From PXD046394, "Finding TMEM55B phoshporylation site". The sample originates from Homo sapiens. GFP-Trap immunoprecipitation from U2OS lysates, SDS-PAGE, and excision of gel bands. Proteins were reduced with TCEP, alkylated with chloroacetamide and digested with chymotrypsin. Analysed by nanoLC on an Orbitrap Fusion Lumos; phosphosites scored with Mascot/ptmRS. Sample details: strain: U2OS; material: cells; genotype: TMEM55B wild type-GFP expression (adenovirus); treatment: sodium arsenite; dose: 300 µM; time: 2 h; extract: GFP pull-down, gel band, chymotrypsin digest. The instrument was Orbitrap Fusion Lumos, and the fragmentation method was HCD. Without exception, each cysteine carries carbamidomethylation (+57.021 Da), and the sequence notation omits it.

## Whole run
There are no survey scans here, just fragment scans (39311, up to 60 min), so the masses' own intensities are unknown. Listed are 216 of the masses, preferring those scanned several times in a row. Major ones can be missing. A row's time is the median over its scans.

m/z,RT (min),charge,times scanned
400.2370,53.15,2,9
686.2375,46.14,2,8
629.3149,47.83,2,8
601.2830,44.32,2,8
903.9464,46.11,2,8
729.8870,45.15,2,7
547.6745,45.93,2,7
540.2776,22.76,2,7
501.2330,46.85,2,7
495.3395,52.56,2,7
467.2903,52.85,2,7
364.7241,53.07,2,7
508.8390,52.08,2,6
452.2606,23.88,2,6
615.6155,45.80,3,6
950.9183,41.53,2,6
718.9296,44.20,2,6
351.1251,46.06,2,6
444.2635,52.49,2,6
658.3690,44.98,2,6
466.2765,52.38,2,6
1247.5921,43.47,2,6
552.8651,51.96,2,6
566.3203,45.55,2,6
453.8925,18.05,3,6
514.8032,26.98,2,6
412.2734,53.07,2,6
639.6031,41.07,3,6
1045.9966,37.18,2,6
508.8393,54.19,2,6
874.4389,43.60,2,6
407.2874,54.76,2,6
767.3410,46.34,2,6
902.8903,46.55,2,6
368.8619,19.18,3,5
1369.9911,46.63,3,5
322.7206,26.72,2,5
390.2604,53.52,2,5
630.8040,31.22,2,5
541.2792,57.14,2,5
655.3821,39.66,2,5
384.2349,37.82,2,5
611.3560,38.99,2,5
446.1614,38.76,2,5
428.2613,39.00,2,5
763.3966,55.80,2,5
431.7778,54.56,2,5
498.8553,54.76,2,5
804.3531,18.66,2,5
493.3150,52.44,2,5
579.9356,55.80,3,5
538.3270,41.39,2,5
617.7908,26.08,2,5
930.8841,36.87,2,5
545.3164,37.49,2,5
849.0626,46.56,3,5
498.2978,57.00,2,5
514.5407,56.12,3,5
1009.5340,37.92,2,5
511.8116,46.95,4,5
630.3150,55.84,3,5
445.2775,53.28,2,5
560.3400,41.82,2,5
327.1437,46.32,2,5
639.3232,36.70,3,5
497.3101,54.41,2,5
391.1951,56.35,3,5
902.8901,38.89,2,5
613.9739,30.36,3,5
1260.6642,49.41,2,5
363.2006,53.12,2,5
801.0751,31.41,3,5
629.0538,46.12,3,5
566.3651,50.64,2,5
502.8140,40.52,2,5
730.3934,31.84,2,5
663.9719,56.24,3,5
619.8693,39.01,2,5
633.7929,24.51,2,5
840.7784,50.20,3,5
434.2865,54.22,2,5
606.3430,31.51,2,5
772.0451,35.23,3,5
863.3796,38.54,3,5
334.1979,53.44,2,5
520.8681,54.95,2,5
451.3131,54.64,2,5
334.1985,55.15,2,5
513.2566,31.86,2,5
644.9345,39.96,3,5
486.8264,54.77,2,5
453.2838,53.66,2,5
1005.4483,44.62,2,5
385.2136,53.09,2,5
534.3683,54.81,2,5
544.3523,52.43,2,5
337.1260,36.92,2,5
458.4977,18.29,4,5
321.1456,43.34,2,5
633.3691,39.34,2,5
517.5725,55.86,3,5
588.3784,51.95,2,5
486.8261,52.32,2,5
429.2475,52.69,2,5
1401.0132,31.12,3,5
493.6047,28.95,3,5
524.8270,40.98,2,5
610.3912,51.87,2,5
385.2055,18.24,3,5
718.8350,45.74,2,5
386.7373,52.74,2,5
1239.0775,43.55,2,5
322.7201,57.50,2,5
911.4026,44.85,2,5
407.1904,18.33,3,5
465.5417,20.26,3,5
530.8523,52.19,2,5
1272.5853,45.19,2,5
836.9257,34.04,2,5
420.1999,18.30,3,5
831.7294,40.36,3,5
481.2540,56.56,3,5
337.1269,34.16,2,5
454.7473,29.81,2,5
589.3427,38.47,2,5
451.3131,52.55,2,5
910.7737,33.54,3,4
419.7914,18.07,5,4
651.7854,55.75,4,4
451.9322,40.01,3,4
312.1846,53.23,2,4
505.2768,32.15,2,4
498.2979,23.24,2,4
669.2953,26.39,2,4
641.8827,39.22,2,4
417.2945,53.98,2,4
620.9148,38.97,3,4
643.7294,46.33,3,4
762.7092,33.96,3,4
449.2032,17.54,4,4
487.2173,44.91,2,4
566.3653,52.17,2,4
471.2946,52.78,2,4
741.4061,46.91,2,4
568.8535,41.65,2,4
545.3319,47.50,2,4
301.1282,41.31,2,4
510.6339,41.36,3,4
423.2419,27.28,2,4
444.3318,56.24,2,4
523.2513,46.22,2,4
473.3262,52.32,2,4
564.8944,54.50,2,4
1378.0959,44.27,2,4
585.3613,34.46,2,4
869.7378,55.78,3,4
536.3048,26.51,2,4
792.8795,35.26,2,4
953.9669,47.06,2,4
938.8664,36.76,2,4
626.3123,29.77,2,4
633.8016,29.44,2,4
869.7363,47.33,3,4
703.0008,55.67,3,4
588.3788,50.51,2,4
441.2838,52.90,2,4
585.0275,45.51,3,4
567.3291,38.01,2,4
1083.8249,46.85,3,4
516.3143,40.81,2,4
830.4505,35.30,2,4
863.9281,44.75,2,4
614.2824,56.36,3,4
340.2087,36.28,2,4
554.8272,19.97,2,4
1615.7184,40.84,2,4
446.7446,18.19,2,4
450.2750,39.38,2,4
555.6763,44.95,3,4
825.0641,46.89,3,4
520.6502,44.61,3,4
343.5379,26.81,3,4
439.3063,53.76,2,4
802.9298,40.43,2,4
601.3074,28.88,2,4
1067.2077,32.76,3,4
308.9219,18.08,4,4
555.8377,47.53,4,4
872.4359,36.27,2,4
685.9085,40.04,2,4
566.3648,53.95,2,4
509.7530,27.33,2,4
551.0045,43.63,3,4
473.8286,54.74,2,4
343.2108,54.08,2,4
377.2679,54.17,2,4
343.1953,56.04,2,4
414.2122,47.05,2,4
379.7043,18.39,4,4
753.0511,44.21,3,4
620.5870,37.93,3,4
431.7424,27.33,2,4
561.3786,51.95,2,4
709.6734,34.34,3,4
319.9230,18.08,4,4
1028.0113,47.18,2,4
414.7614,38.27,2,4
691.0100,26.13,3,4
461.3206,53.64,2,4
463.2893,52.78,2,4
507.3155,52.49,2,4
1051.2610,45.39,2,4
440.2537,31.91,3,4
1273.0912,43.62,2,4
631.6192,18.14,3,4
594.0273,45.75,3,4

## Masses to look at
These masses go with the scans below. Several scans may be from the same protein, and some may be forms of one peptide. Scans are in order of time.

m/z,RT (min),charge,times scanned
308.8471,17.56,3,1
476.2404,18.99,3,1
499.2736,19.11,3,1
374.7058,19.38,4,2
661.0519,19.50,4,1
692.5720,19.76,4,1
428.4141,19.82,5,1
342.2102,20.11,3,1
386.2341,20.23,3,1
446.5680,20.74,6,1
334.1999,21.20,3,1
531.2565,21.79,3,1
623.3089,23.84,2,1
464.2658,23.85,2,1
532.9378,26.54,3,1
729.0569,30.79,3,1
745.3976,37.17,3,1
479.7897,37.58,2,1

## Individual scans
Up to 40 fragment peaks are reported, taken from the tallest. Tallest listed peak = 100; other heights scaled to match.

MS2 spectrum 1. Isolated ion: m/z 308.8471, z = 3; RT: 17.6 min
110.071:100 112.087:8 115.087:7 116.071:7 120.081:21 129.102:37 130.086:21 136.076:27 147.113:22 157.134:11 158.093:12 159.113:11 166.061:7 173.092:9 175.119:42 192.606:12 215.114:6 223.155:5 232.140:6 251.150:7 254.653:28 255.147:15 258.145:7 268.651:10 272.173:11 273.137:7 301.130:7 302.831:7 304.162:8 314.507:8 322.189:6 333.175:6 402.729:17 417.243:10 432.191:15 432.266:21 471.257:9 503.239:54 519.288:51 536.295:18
Candidates, best first:
- HLREELK - 80%
- RIHELEK - 15%
Source protein: Golgin subfamily B member 1 (GOLGB1, Q14789), if the peptide is right
Fragment annotation (best match): 110.071 -> imm(H); 112.087 -> imm(R-NH3); 129.102 -> y1-H2O; 130.086 -> y1-NH3; 147.113 -> y1; 223.155 -> a2; 251.150 -> b2; 268.651 -> b4^2; 333.175 -> b5^2; 536.295 -> b4

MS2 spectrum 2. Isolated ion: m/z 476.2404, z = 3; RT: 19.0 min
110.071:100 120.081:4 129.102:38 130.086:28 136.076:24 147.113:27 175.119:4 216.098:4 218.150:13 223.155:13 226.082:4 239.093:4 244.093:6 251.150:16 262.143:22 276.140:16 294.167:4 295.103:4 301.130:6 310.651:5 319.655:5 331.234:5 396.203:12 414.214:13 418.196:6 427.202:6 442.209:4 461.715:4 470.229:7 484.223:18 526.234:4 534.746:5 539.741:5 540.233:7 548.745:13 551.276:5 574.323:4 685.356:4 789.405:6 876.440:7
Candidates, best first:
- HLYHSSQNELAK - 99%
Source protein: Golgin subfamily B member 1 (GOLGB1, Q14789)
Fragment annotation: 110.071 -> imm(H); 129.102 -> y1-H2O; 130.086 -> y1-NH3; 136.076 -> imm(Y); 147.113 -> y1; 216.098 -> internal-SQ; 218.150 -> y2; 223.155 -> a2; 226.082 -> internal-NE-H2O; 244.093 -> internal-NE; 251.150 -> b2; 276.140 -> b4^2; 301.130 -> internal-YH; 310.651 -> b5-H2O^2; 319.655 -> b5^2; 331.234 -> y3; 396.203 -> b3-H2O; 414.214 -> b3; 418.196 -> b7-H2O^2; 427.202 -> b7^2; 484.223 -> b8^2; 539.741 -> b9-H2O^2; 540.233 -> b9-NH3^2; 548.745 -> b9^2; 551.276 -> b4; 574.323 -> y5; 685.356 -> y6-NH3; 789.405 -> y7; 876.440 -> y8

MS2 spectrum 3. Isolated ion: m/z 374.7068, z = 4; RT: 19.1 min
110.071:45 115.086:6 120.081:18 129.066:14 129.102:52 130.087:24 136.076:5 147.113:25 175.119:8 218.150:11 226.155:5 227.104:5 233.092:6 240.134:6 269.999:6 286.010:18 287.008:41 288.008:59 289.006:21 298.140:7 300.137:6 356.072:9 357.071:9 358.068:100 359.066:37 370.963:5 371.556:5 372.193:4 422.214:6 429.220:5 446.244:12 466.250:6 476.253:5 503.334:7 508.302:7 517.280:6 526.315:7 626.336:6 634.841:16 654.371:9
Candidates, best first:
- VGAGSRPKPEAPMAK - 99%
Source protein: MICAL-like protein 2 (MICALL2, Q8IY33)
Fragment annotation: 129.102 -> a2; 130.087 -> y1-NH3; 147.113 -> y1; 218.150 -> y2; 298.140 -> internal-PEA; 300.137 -> internal-APM; 429.220 -> y4-NH3; 446.244 -> y4; 466.250 -> y14^3; 476.253 -> y9-NH3^2; 517.280 -> y5; 634.841 -> y12^2

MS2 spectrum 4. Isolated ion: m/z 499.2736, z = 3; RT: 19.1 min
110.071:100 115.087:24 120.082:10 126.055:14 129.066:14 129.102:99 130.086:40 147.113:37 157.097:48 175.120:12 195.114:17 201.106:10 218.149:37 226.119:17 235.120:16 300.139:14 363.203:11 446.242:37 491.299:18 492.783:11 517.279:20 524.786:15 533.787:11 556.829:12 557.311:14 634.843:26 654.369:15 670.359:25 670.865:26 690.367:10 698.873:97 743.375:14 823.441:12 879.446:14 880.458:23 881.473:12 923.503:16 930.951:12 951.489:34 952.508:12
Same neutral mass as scan 3, at another charge and at about the same time. Recurring here: that scan's y1, y2, y4, y5 and y12^2.
Candidates, best first:
- VGAGSRPKPEAPMAK - 99%
Source protein: MICAL-like protein 2 (MICALL2, Q8IY33)
Fragment annotation: 129.066 -> internal-GA; 129.102 -> a2; 130.086 -> y1-NH3; 147.113 -> y1; 157.097 -> b2; 218.149 -> y2; 300.139 -> internal-APM; 446.242 -> y4; 517.279 -> y5; 634.843 -> y12^2; 670.359 -> y13^2; 670.865 -> y13^2+i; 698.873 -> y14^2; 743.375 -> y7; 951.489 -> y9-NH3

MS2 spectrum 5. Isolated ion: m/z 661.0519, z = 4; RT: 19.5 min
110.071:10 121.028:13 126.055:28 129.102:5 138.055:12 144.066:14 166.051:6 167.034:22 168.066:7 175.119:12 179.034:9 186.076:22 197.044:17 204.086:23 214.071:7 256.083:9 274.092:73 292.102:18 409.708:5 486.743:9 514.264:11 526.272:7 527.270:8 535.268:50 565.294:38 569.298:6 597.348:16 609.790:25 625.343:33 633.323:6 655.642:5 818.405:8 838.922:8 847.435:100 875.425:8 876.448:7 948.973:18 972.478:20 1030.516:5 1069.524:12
Candidates, best first:
- GRGPGTVPPGPGHSHQR + O-linked sugar of composition HexNAc1Hex1NeuAc2 (+947.323 Da) (site open) - 90%
Source protein: Adhesion G protein-coupled receptor B2 (ADGRB2, O60241)
Fragment annotation: 110.071 -> imm(H); 138.055 -> HexNAc fragment oxonium; 144.066 -> HexNAc fragment oxonium; 168.066 -> HexNAc-2H2O oxonium; 175.119 -> y1; 186.076 -> HexNAc-H2O oxonium; 204.086 -> HexNAc oxonium; 274.092 -> NeuAc-H2O oxonium; 292.102 -> NeuAc oxonium; 409.708 -> y7^2; 486.743 -> y9^2; 526.272 -> b6; 527.270 -> y4; 535.268 -> y10^2; 565.294 -> Y0^3; 597.348 -> a7; 625.343 -> b7; 818.405 -> y7; 847.435 -> Y0^2; 875.425 -> y8; 948.973 -> Y1^2; 972.478 -> y9; 1069.524 -> y10

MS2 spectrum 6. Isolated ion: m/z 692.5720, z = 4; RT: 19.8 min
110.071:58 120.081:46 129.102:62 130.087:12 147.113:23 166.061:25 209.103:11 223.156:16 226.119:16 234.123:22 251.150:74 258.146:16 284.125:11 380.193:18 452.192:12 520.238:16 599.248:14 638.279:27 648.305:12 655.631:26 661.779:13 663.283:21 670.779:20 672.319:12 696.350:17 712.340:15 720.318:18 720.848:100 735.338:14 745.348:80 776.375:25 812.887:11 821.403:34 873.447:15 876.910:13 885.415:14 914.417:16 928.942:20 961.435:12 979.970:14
Candidates, best first:
- NPHANEFTSQGDRPPGNTAENKEEK - 90%
Source protein: Pecanex-like protein 1 (PCNX1, Q96RV3)
Fragment annotation: 110.071 -> imm(H); 120.081 -> imm(F); 129.102 -> y1-H2O; 130.087 -> y1-NH3; 147.113 -> y1; 258.146 -> y2-H2O; 648.305 -> y12-H2O^2; 663.283 -> b6; 745.348 -> y20^3; 776.375 -> y6; 812.887 -> y15-NH3^2; 821.403 -> y15^2; 876.910 -> y16-NH3^2; 885.415 -> y16^2; 928.942 -> y17^2

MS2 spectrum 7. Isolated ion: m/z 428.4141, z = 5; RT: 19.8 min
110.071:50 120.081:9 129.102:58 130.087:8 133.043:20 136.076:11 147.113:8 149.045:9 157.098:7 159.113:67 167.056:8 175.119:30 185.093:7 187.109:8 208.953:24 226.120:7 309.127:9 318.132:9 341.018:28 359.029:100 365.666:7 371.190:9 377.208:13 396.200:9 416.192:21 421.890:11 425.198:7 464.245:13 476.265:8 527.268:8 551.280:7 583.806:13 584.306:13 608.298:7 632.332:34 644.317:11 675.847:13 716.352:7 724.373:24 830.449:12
Candidates, best first:
- SVCTDKPSPGERPSLSQHR - 90%
Source protein: Adhesion G protein-coupled receptor B2 (ADGRB2, O60241)
Fragment annotation: 110.071 -> imm(H); 133.043 -> imm(C(cam)); 159.113 -> a2; 175.119 -> y1; 187.109 -> b2; 421.890 -> y11^3; 527.268 -> y4; 583.806 -> y10^2; 584.306 -> y10^2+i; 632.332 -> y11^2; 675.847 -> y12^2; 724.373 -> y13^2

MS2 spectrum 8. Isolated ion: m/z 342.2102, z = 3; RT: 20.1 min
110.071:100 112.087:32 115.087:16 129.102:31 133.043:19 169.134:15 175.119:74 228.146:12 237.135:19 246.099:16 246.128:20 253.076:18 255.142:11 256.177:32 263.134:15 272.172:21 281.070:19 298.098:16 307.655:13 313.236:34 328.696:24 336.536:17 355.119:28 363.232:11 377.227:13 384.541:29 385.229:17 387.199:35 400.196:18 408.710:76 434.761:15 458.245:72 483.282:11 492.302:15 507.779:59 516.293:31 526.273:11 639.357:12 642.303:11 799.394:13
Candidates, best first:
- RVPRPFPR - 99%
Source protein: Myotubularin-related protein 5 (SBF1, O95248)
Fragment annotation: 112.087 -> imm(R-NH3); 175.119 -> y1; 255.142 -> y2-NH3; 256.177 -> b2; 272.172 -> y2; 336.536 -> precursor-NH3^3; 377.227 -> b6^2; 385.229 -> y6^2; 434.761 -> y7^2; 492.302 -> b4-NH3; 516.293 -> y4

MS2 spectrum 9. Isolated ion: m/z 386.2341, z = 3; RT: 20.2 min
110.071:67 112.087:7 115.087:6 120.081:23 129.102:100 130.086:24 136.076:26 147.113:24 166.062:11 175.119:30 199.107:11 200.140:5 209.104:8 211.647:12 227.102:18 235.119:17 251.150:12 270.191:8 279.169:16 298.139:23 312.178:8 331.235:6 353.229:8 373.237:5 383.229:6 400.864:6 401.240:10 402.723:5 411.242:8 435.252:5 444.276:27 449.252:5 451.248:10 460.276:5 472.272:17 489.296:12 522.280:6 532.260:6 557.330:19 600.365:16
Candidates, best first:
- RLMAKPEALK - 99%
Source protein: MICAL-like protein 2 (MICALL2, Q8IY33)
Fragment annotation: 112.087 -> imm(R-NH3); 129.102 -> y1-H2O; 130.086 -> y1-NH3; 147.113 -> y1; 270.191 -> b2; 279.169 -> y5^2; 298.139 -> internal-PEA; 331.235 -> y3; 373.237 -> a3; 435.252 -> y8-H2O^2; 444.276 -> a4; 449.252 -> b8^2; 460.276 -> y4; 472.272 -> b4; 557.330 -> y5; 600.365 -> b5

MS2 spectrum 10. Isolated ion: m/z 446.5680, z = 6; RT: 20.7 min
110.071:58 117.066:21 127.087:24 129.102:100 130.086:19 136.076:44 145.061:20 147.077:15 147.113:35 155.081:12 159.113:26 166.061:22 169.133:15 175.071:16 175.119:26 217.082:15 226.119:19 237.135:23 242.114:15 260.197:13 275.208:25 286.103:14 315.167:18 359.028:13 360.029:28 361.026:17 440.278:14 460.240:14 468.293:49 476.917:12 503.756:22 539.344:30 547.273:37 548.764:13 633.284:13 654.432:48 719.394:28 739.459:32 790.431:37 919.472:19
Candidates, best first:
- IPSSHPVSLNSQPSHCHNVKPPVR - 60%
Source protein: E3 ubiquitin-protein ligase CBL-B (CBLB, Q13191), if the peptide is right
Fragment annotation: 110.071 -> imm(H); 175.119 -> y1; 468.293 -> y4

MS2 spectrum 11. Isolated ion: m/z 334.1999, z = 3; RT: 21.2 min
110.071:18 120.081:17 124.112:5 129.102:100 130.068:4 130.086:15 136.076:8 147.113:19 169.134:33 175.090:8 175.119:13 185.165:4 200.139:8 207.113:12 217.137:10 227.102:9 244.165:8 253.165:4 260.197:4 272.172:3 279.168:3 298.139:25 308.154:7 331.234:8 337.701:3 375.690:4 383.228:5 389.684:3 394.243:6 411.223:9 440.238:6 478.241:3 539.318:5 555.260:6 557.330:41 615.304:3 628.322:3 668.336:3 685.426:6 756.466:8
Relative to scan 9, this peptide measures about 156.10 Da lighter. Shared peaks include scan 9's y1, y3, y5 and y5^2.
Candidates, best first:
- LMAKPEALK - 99%
Source protein: MICAL-like protein 2 (MICALL2, Q8IY33)
Fragment annotation: 129.102 -> y1-H2O; 130.086 -> y1-NH3; 147.113 -> y1; 217.137 -> a2; 260.197 -> y2; 279.168 -> y5^2; 298.139 -> internal-PEA; 331.234 -> y3; 411.223 -> internal-PEAL; 539.318 -> y5-H2O; 557.330 -> y5; 685.426 -> y6; 756.466 -> y7

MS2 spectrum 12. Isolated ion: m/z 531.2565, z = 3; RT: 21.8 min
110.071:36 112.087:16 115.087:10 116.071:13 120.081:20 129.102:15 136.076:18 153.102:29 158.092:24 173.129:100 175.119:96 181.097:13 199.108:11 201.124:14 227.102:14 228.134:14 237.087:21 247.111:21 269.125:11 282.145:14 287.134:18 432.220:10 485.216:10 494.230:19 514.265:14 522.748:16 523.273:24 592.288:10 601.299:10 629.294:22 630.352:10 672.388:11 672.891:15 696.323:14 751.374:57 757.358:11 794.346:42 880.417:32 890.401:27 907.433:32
Candidates, best first:
- TVFAEHISDECKR - 99%
Source protein: Large ribosomal subunit protein uL3 (RPL3, P39023)
Fragment annotation: 110.071 -> imm(H); 112.087 -> imm(R-NH3); 120.081 -> imm(F); 158.092 -> y1-NH3; 173.129 -> a2; 175.119 -> y1; 201.124 -> b2; 485.216 -> internal-FAEH; 522.748 -> y8^2; 592.288 -> y4; 696.323 -> y11^2; 794.346 -> y6; 890.401 -> y7-NH3; 907.433 -> y7

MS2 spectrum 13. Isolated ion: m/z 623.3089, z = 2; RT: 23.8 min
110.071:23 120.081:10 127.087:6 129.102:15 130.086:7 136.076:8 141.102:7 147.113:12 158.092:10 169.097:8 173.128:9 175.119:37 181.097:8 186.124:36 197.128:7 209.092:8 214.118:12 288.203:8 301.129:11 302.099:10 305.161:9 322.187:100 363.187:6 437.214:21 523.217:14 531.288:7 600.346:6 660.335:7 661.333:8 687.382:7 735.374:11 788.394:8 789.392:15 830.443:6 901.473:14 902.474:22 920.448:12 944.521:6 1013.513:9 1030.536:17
Candidates, best first:
- EPVGQIVCTDK - 90%
Source protein: WD repeat and FYVE domain-containing protein 3 (WDFY3, Q8IZQ1)
Fragment annotation: 129.102 -> y1-H2O; 130.086 -> y1-NH3; 147.113 -> y1; 209.092 -> b2-H2O; 363.187 -> y3; 523.217 -> y4; 735.374 -> y6; 920.448 -> y8

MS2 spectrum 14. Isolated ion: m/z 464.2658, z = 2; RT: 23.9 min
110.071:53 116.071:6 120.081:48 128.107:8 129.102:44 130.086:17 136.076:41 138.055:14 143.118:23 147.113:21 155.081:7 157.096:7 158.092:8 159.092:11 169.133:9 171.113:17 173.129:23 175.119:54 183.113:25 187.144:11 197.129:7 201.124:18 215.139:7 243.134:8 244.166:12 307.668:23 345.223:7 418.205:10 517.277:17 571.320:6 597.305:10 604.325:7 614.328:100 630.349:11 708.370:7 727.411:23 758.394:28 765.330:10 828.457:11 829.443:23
Candidates, best first:
- VTLPVNER - 99%
Source protein: WD repeat and FYVE domain-containing protein 3 (WDFY3, Q8IZQ1)
Fragment annotation: 158.092 -> y1-NH3; 169.133 -> internal-PV-CO; 173.129 -> a2; 175.119 -> y1; 183.113 -> b2-H2O; 187.144 -> internal-TL-CO; 197.129 -> internal-PV; 201.124 -> b2; 215.139 -> internal-TL; 307.668 -> y5^2; 418.205 -> y3; 517.277 -> y4; 597.305 -> y5-NH3; 614.328 -> y5; 727.411 -> y6; 828.457 -> y7

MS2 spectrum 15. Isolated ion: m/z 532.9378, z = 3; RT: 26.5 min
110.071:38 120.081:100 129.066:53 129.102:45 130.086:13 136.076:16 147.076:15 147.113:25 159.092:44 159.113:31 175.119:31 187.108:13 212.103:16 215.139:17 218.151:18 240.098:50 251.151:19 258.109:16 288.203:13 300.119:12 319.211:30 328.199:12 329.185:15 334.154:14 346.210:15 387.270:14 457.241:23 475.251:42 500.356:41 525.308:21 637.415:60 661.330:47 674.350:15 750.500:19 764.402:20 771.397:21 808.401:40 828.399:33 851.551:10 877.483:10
Candidates, best first:
- LHPDYLSPEEIQR - 90%
Source protein: MICAL-like protein 2 (MICALL2, Q8IY33)
Fragment annotation: 110.071 -> imm(H); 136.076 -> imm(Y); 175.119 -> y1; 251.151 -> b2; 674.350 -> y5; 771.397 -> y6; 808.401 -> b7-H2O

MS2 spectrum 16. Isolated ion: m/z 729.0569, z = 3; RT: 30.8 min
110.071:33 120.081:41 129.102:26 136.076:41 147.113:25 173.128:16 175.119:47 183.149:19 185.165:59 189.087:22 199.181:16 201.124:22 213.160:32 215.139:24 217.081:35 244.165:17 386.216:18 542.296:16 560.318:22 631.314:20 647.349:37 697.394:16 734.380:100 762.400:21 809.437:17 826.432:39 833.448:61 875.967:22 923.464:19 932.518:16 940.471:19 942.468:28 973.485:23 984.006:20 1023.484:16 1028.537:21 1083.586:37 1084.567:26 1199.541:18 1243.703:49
Candidates, best first:
- VLTAFDSHAPLTVVSSSGQIR - 90%
Source protein: Low-density lipoprotein receptor-related protein 12 (LRP12, Q9Y561)
Fragment annotation: 110.071 -> imm(H); 120.081 -> imm(F); 173.128 -> internal-TV-CO; 175.119 -> y1; 185.165 -> a2; 201.124 -> internal-TV; 213.160 -> b2; 215.139 -> internal-LT; 560.318 -> y5; 647.349 -> b6; 734.380 -> b7; 833.448 -> y8; 932.518 -> y9; 940.471 -> b19-H2O^2; 942.468 -> b9; 1243.703 -> y12

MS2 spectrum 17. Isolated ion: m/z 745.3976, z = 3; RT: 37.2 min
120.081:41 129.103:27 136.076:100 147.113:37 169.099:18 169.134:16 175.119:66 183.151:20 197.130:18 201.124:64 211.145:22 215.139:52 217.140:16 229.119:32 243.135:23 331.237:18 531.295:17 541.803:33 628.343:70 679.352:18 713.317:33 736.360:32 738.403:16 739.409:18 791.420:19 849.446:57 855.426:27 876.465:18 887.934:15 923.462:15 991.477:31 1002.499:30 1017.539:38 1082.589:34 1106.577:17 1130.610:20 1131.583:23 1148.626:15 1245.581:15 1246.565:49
Candidates, best first:
- VAEEHLGIPALLDAEDMVALK - 90%
Source protein: MICAL-like protein 2 (MICALL2, Q8IY33)
Fragment annotation: 129.103 -> y1-H2O; 147.113 -> y1; 331.237 -> y3; 679.352 -> b6; 736.360 -> b7; 849.446 -> b8; 876.465 -> y8; 991.477 -> y9; 1017.539 -> b10; 1130.610 -> b11

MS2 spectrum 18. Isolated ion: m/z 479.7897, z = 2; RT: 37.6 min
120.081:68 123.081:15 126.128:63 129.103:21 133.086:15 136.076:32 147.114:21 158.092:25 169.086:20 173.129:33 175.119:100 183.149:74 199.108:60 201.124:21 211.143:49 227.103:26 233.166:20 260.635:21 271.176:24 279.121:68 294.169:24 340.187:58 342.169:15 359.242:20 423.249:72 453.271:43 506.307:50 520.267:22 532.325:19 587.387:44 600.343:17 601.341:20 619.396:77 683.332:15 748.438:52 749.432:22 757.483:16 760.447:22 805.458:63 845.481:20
Candidates, best first:
- LPEALLFR - 85%
Source protein: Isoform 6 of Acyl-CoA-binding protein (DBI, P07108-6)
Fragment annotation: 120.081 -> imm(F); 158.092 -> y1-NH3; 175.119 -> y1; 183.149 -> a2; 199.108 -> internal-PE-CO; 211.143 -> b2; 227.103 -> internal-PE; 340.187 -> b3; 423.249 -> y7^2; 619.396 -> y5; 748.438 -> y6; 845.481 -> y7

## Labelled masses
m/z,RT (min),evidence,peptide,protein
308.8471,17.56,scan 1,HLREELK (uncertain),"GOLGB1, if the peptide is right"
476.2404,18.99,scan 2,HLYHSSQNELAK,GOLGB1
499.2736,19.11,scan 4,VGAGSRPKPEAPMAK,MICALL2
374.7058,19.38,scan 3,VGAGSRPKPEAPMAK,MICALL2
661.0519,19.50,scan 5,GRGPGTVPPGPGHSHQR + O-linked sugar of composition HexNAc1Hex1NeuAc2 (+947.323 Da) (site open),ADGRB2
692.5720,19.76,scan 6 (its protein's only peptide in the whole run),NPHANEFTSQGDRPPGNTAENKEEK,PCNX1 (rests on one peptide)
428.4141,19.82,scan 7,SVCTDKPSPGERPSLSQHR,ADGRB2
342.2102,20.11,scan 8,RVPRPFPR,SBF1
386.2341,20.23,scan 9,RLMAKPEALK,MICALL2
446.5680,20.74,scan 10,IPSSHPVSLNSQPSHCHNVKPPVR (uncertain),"CBLB, if the peptide is right"
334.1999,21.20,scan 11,LMAKPEALK,MICALL2
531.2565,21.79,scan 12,TVFAEHISDECKR,RPL3
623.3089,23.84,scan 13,EPVGQIVCTDK,WDFY3
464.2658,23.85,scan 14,VTLPVNER,WDFY3
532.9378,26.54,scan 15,LHPDYLSPEEIQR,MICALL2
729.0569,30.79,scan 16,VLTAFDSHAPLTVVSSSGQIR,LRP12
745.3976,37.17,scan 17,VAEEHLGIPALLDAEDMVALK,MICALL2
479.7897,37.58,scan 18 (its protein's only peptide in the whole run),LPEALLFR,DBI (rests on one peptide)

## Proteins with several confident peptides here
- Scans 3, 4, 9, 11, 15 and 17: 5 peptides of MICAL-like protein 2 (MICALL2, Q8IY33). These scans cover residues 68-88, 548-562, 730-742 and 820-829 of its 904 residues.
- Scans 5 and 7: 2 peptides of Adhesion G protein-coupled receptor B2 (ADGRB2, O60241). These scans cover residues 786-802 and 1521-1539 of its 1585 residues.
- Scans 13 and 14: 2 peptides of WD repeat and FYVE domain-containing protein 3 (WDFY3, Q8IZQ1). These scans cover residues 2221-2228 and 3020-3030 of its 3526 residues.